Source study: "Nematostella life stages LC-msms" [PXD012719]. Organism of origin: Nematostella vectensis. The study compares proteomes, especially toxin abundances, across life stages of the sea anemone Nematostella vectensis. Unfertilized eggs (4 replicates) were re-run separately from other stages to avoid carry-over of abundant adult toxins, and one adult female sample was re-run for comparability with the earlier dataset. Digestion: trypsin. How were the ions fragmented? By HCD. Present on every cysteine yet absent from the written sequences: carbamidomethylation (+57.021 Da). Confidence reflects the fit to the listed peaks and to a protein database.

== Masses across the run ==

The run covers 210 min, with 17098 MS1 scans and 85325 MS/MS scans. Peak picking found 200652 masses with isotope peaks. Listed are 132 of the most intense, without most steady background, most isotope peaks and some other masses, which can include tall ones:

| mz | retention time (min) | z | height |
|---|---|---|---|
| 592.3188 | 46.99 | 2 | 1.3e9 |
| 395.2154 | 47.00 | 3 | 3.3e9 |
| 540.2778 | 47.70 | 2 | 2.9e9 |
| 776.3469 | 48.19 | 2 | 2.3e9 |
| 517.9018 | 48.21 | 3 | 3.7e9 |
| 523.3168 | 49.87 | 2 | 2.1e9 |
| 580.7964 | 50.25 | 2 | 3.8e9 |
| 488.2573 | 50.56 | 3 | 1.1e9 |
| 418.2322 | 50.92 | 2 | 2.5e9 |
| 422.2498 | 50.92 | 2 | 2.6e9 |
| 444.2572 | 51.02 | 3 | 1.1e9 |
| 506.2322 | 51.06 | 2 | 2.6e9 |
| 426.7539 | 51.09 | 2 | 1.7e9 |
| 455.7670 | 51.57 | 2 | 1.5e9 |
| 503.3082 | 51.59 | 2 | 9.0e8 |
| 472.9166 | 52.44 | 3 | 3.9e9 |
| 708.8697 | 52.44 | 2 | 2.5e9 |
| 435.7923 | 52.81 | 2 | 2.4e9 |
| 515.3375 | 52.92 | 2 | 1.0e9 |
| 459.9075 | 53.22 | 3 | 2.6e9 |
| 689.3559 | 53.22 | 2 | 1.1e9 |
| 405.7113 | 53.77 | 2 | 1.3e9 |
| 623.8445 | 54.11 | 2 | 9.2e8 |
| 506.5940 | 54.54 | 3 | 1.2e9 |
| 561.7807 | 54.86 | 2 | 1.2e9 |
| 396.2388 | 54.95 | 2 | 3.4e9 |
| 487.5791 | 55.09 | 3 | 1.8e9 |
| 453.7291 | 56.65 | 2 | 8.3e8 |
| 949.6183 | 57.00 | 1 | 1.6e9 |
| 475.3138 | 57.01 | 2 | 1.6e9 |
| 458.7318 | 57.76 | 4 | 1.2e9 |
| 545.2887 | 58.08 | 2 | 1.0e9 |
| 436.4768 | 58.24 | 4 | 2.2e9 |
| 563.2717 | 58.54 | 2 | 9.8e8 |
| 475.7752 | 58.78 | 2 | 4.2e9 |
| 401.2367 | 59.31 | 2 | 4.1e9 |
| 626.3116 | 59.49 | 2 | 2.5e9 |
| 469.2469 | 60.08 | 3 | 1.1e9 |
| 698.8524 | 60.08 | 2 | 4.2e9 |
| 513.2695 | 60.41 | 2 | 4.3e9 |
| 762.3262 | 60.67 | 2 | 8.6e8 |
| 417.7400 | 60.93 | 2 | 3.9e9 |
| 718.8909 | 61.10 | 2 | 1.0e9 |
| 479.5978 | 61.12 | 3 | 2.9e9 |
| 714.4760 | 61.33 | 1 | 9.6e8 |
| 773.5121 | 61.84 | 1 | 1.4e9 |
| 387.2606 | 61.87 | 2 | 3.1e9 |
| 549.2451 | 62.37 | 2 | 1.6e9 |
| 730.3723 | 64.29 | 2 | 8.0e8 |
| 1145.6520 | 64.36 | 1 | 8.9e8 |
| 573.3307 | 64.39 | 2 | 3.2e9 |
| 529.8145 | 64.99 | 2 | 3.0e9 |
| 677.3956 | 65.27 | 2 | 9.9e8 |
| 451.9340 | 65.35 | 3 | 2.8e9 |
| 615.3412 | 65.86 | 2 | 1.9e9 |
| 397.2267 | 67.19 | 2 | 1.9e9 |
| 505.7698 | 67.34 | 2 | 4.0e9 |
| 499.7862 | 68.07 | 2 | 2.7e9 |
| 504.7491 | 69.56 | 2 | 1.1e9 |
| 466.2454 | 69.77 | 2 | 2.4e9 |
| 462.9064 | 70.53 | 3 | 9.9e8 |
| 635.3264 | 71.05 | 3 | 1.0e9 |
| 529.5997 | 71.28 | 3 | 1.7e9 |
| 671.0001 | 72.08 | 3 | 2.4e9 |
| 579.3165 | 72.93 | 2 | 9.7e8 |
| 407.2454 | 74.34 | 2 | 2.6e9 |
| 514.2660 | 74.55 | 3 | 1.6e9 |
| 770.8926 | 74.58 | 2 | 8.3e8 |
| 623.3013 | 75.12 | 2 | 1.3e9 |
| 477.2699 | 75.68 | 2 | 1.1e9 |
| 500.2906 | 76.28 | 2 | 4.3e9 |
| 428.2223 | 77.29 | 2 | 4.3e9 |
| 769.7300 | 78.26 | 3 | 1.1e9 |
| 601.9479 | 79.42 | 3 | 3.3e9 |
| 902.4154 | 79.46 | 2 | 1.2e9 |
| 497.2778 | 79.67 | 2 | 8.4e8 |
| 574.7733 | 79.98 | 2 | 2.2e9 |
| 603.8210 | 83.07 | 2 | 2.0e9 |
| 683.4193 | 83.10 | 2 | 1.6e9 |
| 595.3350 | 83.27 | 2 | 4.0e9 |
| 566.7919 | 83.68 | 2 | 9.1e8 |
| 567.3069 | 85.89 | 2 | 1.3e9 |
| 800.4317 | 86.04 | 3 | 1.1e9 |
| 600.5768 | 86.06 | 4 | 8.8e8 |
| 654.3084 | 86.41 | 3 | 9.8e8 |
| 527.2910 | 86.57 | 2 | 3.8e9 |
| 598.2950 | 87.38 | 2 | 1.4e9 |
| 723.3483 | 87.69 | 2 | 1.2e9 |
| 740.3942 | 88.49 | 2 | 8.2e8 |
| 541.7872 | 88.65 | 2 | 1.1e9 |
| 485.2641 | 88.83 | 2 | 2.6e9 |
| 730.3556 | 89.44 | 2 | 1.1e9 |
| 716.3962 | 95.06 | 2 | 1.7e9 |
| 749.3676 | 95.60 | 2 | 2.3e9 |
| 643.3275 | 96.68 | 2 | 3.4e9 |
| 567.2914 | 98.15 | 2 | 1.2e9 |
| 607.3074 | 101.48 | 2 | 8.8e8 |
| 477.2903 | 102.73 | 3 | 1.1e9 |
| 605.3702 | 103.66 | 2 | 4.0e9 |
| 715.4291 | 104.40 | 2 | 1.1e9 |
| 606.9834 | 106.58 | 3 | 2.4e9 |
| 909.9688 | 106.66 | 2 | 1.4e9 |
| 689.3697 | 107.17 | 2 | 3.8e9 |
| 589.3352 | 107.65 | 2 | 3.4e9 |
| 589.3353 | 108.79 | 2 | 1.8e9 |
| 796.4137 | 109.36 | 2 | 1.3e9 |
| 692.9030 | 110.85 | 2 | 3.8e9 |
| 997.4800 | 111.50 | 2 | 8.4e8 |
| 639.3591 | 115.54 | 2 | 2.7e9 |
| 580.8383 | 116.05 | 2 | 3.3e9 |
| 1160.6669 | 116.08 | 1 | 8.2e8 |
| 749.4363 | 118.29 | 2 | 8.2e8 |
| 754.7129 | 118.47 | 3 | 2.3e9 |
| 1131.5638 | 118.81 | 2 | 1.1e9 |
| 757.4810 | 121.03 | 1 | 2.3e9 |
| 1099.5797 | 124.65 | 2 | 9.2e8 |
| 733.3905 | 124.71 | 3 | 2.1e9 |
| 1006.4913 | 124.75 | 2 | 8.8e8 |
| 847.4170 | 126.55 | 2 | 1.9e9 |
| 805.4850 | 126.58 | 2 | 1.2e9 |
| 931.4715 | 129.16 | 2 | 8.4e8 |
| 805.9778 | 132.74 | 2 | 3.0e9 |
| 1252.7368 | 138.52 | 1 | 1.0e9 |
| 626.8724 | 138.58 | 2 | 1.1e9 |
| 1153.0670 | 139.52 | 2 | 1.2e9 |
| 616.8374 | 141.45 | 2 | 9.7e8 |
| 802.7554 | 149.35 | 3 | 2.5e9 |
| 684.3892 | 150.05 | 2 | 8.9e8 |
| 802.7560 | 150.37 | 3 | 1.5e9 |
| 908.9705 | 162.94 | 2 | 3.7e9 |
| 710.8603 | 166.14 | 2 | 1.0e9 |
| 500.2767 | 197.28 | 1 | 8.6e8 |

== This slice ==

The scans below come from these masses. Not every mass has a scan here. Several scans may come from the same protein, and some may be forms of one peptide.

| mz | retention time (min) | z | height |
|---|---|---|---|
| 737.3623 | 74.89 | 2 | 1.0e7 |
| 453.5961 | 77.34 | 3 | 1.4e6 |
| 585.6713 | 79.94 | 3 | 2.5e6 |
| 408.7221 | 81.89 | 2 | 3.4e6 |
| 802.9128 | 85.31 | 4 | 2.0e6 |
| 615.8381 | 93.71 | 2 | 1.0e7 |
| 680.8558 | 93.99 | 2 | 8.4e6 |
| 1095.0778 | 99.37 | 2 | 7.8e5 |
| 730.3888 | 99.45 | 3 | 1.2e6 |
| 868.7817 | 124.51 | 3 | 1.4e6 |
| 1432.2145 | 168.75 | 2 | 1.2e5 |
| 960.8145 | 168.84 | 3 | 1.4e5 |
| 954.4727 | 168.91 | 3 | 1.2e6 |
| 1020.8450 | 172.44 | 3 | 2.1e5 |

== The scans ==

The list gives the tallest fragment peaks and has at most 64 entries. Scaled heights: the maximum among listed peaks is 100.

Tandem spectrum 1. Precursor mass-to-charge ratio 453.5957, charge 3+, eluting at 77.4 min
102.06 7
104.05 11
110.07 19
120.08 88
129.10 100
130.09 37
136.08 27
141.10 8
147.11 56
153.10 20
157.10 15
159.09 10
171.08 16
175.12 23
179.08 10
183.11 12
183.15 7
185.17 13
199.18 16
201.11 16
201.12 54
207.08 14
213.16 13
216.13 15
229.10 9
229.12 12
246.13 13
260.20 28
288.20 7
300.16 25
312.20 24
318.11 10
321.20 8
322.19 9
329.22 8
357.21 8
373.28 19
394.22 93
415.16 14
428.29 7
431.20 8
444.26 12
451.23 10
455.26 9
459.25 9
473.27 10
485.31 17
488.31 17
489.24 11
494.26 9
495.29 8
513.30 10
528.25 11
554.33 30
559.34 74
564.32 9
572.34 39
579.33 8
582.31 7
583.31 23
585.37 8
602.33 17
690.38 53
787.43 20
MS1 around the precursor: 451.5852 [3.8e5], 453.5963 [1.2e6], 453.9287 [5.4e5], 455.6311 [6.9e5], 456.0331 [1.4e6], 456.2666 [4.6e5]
Identified fragments: 147.11 (y1 +K), 260.20 (y2 +L), 373.28 (y3 +L), 488.31 (y4 +D), 559.34 (y5 +A), 690.38 (y6 +M), 787.43 (y7 +P), 394.22 (y7 2+), 216.13 (b2 +SK), 329.22 (b3 +I), 428.29 (b4 +V), 485.31 (b5 +G), 572.34 (b6 +S), 129.10 (y1-H2O), 130.09 (y1-NH3), 554.33 (b6-H2O), 157.10 (internal VG), 185.17 (internal IV-CO), 201.11 (internal PM-CO), 201.12 (internal DL-CO), 213.16 (internal IV), 229.10 (internal PM), 229.12 (internal DL), 300.16 (internal ADL), 318.11 (internal MAD), 357.21 (internal IVGS), 415.16 (internal PMAD), 431.20 (internal MADL), 528.25 (internal PMADL), 104.05 (Imm-M)
Best hit: SKIVGSPMADLLK
Reliability: very strong, 99%
Other contenders: none
Source protein: C-1-tetrahydrofolate synthase, cytoplasmic (NEMVEDRAFT_v1g158170, A7RG51)

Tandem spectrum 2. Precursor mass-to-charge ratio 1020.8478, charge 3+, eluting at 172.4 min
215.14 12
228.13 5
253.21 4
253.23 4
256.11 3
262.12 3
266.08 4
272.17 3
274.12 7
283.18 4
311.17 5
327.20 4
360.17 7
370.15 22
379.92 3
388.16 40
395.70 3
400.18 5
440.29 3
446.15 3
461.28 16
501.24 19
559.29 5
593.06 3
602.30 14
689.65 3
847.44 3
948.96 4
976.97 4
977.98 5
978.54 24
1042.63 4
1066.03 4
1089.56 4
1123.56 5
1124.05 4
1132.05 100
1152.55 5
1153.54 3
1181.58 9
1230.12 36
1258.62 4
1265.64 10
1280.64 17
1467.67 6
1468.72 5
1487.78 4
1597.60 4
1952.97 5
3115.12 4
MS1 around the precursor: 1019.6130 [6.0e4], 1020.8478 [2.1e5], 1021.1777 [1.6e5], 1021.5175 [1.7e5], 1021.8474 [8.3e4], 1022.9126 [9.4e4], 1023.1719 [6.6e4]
Identified fragments: 461.28 (y4), 1152.55 (y10), 1265.64 (y11 +L), 1952.97 (y18), 976.97 (y18 2+), 1132.05 (y22 2+), 1181.58 (y23 2+ +V), 1230.12 (y24 2+ +P), 1280.64 (y25 2+ +T), 388.16 (b3 +(carb)-ASW), 501.24 (b4 +I), 602.30 (b5 +T), 559.29 (y5-NH3), 1123.56 (y22-NH3 2+), 370.15 (b3-H2O), 360.17 (a3), 215.14 (internal IT), 311.17 (internal VPGG)
Best hit: (carb)-ASWITPVPGGVGPMTVAMLMMNTVDSAKR
Reliability: weak, 40%
Other contenders: none
Source protein: C-1-tetrahydrofolate synthase, cytoplasmic (NEMVEDRAFT_v1g158170, A7RG51), if the peptide is right

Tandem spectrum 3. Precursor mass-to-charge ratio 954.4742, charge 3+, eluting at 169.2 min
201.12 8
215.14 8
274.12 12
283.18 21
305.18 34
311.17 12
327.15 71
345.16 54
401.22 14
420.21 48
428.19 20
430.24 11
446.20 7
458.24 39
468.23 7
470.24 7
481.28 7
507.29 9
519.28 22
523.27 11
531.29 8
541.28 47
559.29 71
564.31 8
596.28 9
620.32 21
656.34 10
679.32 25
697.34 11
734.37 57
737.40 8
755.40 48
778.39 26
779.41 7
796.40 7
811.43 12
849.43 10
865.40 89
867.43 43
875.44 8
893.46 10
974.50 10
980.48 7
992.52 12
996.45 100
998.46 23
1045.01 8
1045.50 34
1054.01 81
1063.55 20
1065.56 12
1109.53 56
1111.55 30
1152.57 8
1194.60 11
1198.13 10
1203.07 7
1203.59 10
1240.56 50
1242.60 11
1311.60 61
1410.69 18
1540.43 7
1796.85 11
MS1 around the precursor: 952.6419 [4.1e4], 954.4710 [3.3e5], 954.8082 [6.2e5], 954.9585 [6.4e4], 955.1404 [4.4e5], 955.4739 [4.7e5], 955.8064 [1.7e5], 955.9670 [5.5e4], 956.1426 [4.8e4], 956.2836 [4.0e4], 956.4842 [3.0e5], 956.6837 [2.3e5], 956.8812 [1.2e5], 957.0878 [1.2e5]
Identified fragments: 305.18 (y3 +SAK), 420.21 (y4 +D), 519.28 (y5 +V), 620.32 (y6 +T), 734.37 (y7 +N), 865.40 (y8 +M), 996.45 (y9 +M), 1109.53 (y10 +L), 1240.56 (y11 +M), 1311.60 (y12 +A), 1410.69 (y13 +V), 1796.85 (y17), 1054.01 (y21 2+), 345.16 (b3 +ASW), 458.24 (b4 +I), 559.29 (b5 +T), 656.34 (b6 +P), 755.40 (b7 +V), 1065.56 (b11), 201.12 (y2-NH3), 697.34 (y13-NH3 2+), 1045.01 (y21-H2O 2+), 1045.50 (y21-NH3 2+), 327.15 (b3-H2O), 541.28 (b5-H2O), 737.40 (b7-H2O), 430.24 (a4), 215.14 (internal IT), 274.12 (internal SW), 311.17 (internal VPGG), 507.29 (internal PVPGGV)
Best hit: ASWITPVPGGVGPMTVAMLMMNTVDSAK
Reliability: very strong, 99%
Other contenders: none
Source protein: C-1-tetrahydrofolate synthase, cytoplasmic (NEMVEDRAFT_v1g158170, A7RG51)

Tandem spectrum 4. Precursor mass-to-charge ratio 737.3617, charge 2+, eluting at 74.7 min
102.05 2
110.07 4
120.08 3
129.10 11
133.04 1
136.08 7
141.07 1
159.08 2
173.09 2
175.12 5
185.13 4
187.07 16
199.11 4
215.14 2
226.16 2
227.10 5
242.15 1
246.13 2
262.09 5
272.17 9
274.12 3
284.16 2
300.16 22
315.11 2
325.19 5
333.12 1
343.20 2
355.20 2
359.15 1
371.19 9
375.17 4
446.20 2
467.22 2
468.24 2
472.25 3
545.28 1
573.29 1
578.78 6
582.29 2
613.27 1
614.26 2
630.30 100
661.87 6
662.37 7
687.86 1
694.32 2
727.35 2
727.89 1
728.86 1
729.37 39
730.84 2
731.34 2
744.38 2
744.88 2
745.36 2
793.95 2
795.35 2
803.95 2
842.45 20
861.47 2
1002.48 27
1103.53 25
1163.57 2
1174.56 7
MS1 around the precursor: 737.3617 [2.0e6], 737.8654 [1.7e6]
Identified fragments: 175.12 (y1 +R), 272.17 (y2 +P), 630.30 (y5 +PCT), 729.37 (y6 +V), 842.45 (y7 +I), 1002.48 (y8 +C), 1103.53 (y9 +T), 1174.56 (y10 +A), 187.07 (b2 +GE), 300.16 (b3 +L), 371.19 (b4 +A), 745.36 (b7 +TCI), 613.27 (y5-NH3), 578.78 (y10-H2O 2+), 614.26 (b6-H2O), 727.35 (b7-H2O), 159.08 (a2), 343.20 (a4), 173.09 (internal AT), 185.13 (internal LA), 199.11 (internal TP), 246.13 (internal CI-CO), 262.09 (internal TC), 274.12 (internal CI), 315.11 (internal ATC-H2O), 333.12 (internal ATC), 375.17 (internal TCI), 446.20 (internal LATC), 102.05 (Imm-E), 133.04 (Imm-C(cam))
Best hit: GELATCIVPCTPR
Reliability: very strong, 99%
Other contenders: none
Source protein: C-1-tetrahydrofolate synthase, cytoplasmic (NEMVEDRAFT_v1g158170, A7RG51)

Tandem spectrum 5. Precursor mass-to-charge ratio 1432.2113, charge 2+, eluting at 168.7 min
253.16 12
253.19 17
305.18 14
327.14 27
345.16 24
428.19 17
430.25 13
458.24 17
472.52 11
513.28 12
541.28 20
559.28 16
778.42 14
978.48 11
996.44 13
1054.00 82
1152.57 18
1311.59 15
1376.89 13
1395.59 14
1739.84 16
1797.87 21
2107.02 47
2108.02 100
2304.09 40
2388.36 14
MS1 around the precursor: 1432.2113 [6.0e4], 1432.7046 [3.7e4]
Identified fragments: 305.18 (y3 +SAK), 996.44 (y9), 1311.59 (y12 +AML), 1739.84 (y16), 2107.02 (y21), 1054.00 (y21 2+), 345.16 (b3 +ASW), 458.24 (b4 +I), 559.28 (b5 +T), 327.14 (b3-H2O), 541.28 (b5-H2O), 430.25 (a4), 2108.02 (y21 isotope)
Best hit: ASWITPVPGGVGPMTVAMLMMNTVDSAK via the M+2 peak
Reliability: strong, 90%
Other contenders: none
Source protein: C-1-tetrahydrofolate synthase, cytoplasmic (NEMVEDRAFT_v1g158170, A7RG51)

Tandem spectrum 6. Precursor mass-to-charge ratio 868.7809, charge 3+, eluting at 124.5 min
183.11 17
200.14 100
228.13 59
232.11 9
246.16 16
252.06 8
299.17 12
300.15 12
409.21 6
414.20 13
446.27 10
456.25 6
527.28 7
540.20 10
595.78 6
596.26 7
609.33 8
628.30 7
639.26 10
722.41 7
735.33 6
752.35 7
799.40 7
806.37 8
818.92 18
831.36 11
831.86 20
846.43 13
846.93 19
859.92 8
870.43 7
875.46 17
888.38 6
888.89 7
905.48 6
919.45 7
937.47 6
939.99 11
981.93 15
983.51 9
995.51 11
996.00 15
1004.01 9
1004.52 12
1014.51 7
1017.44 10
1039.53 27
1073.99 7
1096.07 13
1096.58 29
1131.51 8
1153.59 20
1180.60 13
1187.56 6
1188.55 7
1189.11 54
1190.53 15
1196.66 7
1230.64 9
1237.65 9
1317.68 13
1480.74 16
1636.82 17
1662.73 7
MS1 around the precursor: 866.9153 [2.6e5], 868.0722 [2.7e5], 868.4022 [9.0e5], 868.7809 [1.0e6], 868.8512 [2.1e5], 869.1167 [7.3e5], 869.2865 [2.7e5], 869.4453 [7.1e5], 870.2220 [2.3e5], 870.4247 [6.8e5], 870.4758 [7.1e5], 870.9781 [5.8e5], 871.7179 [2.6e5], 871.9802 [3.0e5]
Identified fragments: 446.27 (y4), 609.33 (y5 +Y), 722.41 (y6 +L), 1230.64 (y10), 1317.68 (y11 +S), 1480.74 (y12 +Y), 1636.82 (y14 +GV), 818.92 (y14 2+), 875.46 (y15 2+ +I), 939.99 (y16 2+ +E), 1004.01 (y17 2+ +Q), 1039.53 (y18 2+ +A), 1096.07 (y19 2+ +L), 1153.59 (y20 2+ +D), 1189.11 (y21 2+ +A), 228.13 (b2 +NI), 299.17 (b3 +A), 414.20 (b4 +D), 527.28 (b5 +L), 995.51 (y17-NH3 2+), 1180.60 (y21-NH3 2+), 200.14 (a2), 300.15 (internal IAD)
Best hit: NIADLAQEIGVYSHELELYGNKK
Reliability: very strong, 99%
Other contenders: none
Source protein: C-1-tetrahydrofolate synthase, cytoplasmic (NEMVEDRAFT_v1g158170, A7RG51)

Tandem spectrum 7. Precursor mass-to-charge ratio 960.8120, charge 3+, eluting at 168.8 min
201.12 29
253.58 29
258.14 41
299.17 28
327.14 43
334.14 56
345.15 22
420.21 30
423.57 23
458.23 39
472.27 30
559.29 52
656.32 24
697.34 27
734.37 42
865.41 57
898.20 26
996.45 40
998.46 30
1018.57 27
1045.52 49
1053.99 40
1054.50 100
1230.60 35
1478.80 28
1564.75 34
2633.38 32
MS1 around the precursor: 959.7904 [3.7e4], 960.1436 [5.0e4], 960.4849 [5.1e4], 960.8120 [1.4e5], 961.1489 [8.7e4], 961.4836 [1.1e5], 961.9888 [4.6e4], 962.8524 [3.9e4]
Identified fragments: 420.21 (y4), 734.37 (y7 +NTV), 865.41 (y8 +M), 996.45 (y9 +M), 345.15 (b3 +ASW), 559.29 (b5 +IT), 201.12 (y2-NH3), 327.14 (b3-H2O)
Best hit: ASWITPVPGGVGPMTVAM(ox)LMMNTVDSAK via the M+3 peak
Reliability: very weak, 30%
Other contenders: ASWITPVPGGVGPM(ox)TVAMLMMNTVDSAK via the M+3 peak, very weak, 15%; ASWITPVP(ox)GGVGPMTVAMLMMNTVDSAK via the M+3 peak, very weak, 10%
Source protein: C-1-tetrahydrofolate synthase, cytoplasmic (NEMVEDRAFT_v1g158170, A7RG51), if the peptide is right

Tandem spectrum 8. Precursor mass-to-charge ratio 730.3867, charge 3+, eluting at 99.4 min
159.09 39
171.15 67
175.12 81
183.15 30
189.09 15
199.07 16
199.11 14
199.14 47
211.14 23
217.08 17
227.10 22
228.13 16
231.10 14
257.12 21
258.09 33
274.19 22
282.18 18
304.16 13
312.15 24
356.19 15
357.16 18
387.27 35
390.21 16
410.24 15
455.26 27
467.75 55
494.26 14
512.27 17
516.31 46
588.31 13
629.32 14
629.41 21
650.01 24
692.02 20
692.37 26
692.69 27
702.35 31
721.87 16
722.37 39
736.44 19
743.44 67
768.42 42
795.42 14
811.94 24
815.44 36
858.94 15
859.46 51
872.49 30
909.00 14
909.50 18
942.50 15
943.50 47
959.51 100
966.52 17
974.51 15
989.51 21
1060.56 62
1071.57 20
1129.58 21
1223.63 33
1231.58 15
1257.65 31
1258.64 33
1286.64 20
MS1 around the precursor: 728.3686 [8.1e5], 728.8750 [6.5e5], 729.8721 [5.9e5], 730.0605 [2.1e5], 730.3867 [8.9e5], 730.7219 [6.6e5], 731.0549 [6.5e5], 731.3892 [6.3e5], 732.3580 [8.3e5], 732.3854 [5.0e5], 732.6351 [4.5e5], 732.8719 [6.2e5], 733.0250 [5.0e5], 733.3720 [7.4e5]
Identified fragments: 175.12 (y1 +R), 274.19 (y2 +V), 387.27 (y3 +L), 516.31 (y4 +E), 743.44 (y6 +NL), 872.49 (y7 +E), 959.51 (y8 +S), 1060.56 (y9 +T), 1223.63 (y10 +Y), 199.14 (b2 +VV), 455.26 (b5 +AGQ), 736.44 (b8 +PLA), 966.52 (b10 +TE), 942.50 (y8-NH3), 858.94 (y15-H2O 2+), 171.15 (a2), 183.15 (internal PL-CO), 189.09 (internal TS), 199.07 (internal SE-H2O), 211.14 (internal PL), 217.08 (internal SE), 228.13 (internal NL), 231.10 (internal TE), 257.12 (internal AGQ), 282.18 (internal PLA), 356.19 (internal VAGQ), 410.24 (internal QPLA), 512.27 (internal PLATE)
Best hit: VVAGQPLATEYTSENLELVR
Reliability: very strong, 99%
Other contenders: none
Source protein: C-1-tetrahydrofolate synthase, cytoplasmic (NEMVEDRAFT_v1g158170, A7RG51)

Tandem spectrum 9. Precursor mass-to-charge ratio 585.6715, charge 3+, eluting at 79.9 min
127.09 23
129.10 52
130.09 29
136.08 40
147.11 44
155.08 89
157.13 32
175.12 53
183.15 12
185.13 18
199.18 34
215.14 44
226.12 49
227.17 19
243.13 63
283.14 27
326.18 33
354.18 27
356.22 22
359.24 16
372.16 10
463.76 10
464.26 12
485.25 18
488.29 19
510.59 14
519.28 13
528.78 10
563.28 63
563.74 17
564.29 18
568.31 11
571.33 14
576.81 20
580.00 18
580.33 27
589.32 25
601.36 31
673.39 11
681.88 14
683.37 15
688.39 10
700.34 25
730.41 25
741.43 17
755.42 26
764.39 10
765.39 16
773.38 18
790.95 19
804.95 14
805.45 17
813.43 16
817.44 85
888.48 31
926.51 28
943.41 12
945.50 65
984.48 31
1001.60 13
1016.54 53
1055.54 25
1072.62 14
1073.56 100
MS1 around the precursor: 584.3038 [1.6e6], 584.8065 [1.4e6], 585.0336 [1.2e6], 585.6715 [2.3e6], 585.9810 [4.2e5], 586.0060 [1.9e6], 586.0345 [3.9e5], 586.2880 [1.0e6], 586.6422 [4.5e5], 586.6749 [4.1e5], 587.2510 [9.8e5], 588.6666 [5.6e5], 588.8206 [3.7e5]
Identified fragments: 147.11 (y1 +K), 1001.60 (y9), 1072.62 (y10 +A), 372.16 (b3 +(carb)-RGD), 485.25 (b4 +I), 681.88 (b13 2+), 755.42 (b14 2+ +F), 804.95 (b15 2+ +V), 129.10 (y1-H2O), 130.09 (y1-NH3), 741.43 (y14-NH3 2+), 580.00 (precursor-NH3 3+), 580.33 (precursor-NH3 3+ isotope), 805.45 (b15 2+ isotope)
Best hit: (carb)-RGDIVVAGIGRPQFVK
Reliability: very weak, 30%
Other contenders: none
Source protein: C-1-tetrahydrofolate synthase, cytoplasmic (NEMVEDRAFT_v1g158170, A7RG51), if the peptide is right

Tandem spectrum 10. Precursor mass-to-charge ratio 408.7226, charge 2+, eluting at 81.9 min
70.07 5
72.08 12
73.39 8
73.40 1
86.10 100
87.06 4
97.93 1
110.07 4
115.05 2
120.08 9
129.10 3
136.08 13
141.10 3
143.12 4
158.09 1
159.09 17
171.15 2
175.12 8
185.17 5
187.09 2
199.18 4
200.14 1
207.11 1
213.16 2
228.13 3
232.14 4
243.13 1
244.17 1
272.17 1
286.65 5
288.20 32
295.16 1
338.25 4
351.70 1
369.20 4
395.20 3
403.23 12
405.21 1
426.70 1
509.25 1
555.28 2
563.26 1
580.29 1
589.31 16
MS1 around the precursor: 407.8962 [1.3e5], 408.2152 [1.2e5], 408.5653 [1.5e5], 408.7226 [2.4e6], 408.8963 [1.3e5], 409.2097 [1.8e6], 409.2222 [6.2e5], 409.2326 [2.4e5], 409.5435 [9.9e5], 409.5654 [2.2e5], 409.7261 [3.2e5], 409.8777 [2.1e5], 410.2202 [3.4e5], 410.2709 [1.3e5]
Identified fragments: 175.12 (y1 +R), 288.20 (y2 +I), 403.23 (y3 +D), 589.31 (y4 +W), 295.16 (y4 2+), 351.70 (y5 2+ +L), 115.05 (b2 +GG), 228.13 (b3 +L), 158.09 (y1-NH3), 286.65 (y4-NH3 2+), 87.06 (a2), 200.14 (a3), 86.10 (Imm-L/I), 159.09 (Imm-W)
Best hit: GGLWDIR
Reliability: very strong, 98%
Other contenders: none
Source protein: C-1-tetrahydrofolate synthase, cytoplasmic (NEMVEDRAFT_v1g158170, A7RG51)

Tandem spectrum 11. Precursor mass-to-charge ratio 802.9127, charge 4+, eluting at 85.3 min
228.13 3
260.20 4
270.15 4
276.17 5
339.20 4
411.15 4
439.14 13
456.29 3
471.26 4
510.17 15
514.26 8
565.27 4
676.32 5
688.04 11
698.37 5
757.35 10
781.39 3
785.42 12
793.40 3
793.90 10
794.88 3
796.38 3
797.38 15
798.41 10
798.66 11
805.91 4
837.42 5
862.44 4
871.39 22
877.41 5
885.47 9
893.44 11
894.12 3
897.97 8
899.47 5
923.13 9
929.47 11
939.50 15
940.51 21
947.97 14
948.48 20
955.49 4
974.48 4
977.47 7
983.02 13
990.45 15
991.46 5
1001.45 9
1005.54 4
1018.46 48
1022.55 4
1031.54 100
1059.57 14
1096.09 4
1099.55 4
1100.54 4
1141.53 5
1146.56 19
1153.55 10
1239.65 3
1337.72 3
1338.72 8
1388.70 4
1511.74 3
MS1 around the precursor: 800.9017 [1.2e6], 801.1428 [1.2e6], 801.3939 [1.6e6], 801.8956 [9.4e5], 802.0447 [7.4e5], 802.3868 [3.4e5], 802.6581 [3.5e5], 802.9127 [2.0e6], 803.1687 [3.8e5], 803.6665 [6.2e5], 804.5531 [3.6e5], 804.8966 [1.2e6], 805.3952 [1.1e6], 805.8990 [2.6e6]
Identified fragments: 260.20 (y2 +IK), 698.37 (y6), 1511.74 (y13), 805.91 (y14 2+ +V), 862.44 (y15 2+ +I), 897.97 (y16 2+ +A), 983.02 (y18 2+ +GL), 1031.54 (y19 2+ +P), 688.04 (y19 3+), 514.26 (b4), 757.35 (b6 +NE), 871.39 (b7 +N), 1018.46 (b8 +F), 1146.56 (b9 +K), 837.42 (b22 3+), 796.38 (y7-NH3), 797.38 (y14-NH3 2+), 1022.55 (y19-H2O 2+), 1001.45 (b8-NH3), 565.27 (b9-NH3 2+), 798.41 (precursor-NH3 4+), 228.13 (internal VQ), 276.17 (internal FK), 339.20 (internal PGLA), 798.66 (precursor-NH3 4+ isotope)
Best hit: IREDNENFKPGLAIVQIGDREDSTSYIK via the M+1 peak
Reliability: strong, 90%
Other contenders: none
Source protein: C-1-tetrahydrofolate synthase, cytoplasmic (NEMVEDRAFT_v1g158170, A7RG51)

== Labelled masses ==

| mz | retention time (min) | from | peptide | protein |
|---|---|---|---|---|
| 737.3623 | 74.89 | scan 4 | GELATCIVPCTPR | C-1-tetrahydrofolate synthase, cytoplasmic (A7RG51) |
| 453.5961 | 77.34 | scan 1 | SKIVGSPMADLLK | C-1-tetrahydrofolate synthase, cytoplasmic (A7RG51) |
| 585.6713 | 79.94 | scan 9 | (carb)-RGDIVVAGIGRPQFVK (only a guess) | C-1-tetrahydrofolate synthase, cytoplasmic (A7RG51), if the peptide is right |
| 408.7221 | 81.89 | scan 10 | GGLWDIR | C-1-tetrahydrofolate synthase, cytoplasmic (A7RG51) |
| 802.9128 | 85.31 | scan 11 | IREDNENFKPGLAIVQIGDREDSTSYIK via the M+1 peak | C-1-tetrahydrofolate synthase, cytoplasmic (A7RG51) |
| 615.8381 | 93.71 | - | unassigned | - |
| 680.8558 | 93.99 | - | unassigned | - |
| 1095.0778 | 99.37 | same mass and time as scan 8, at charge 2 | VVAGQPLATEYTSENLELVR | C-1-tetrahydrofolate synthase, cytoplasmic (A7RG51) |
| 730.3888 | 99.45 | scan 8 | VVAGQPLATEYTSENLELVR | C-1-tetrahydrofolate synthase, cytoplasmic (A7RG51) |
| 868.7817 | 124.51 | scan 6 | NIADLAQEIGVYSHELELYGNKK | C-1-tetrahydrofolate synthase, cytoplasmic (A7RG51) |
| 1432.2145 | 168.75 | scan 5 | ASWITPVPGGVGPMTVAMLMMNTVDSAK via the M+2 peak | C-1-tetrahydrofolate synthase, cytoplasmic (A7RG51) |
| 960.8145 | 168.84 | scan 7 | ASWITPVPGGVGPMTVAM(ox)LMMNTVDSAK via the M+3 peak (only a guess) | C-1-tetrahydrofolate synthase, cytoplasmic (A7RG51), if the peptide is right |
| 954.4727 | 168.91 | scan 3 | ASWITPVPGGVGPMTVAMLMMNTVDSAK | C-1-tetrahydrofolate synthase, cytoplasmic (A7RG51) |
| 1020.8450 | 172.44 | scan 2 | (carb)-ASWITPVPGGVGPMTVAMLMMNTVDSAKR (only a guess) | C-1-tetrahydrofolate synthase, cytoplasmic (A7RG51), if the peptide is right |

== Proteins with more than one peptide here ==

- Scans 1, 3, 4, 5, 6, 8, 10 and 11: 7 peptides of C-1-tetrahydrofolate synthase, cytoplasmic (NEMVEDRAFT_v1g158170, A7RG51). These scans cover residues 28-55, 139-151, 175-187, 266-293, 301-307, 331-353 and 715-734 of its 937 residues. Scans 2, 7 and 9 may belong here too.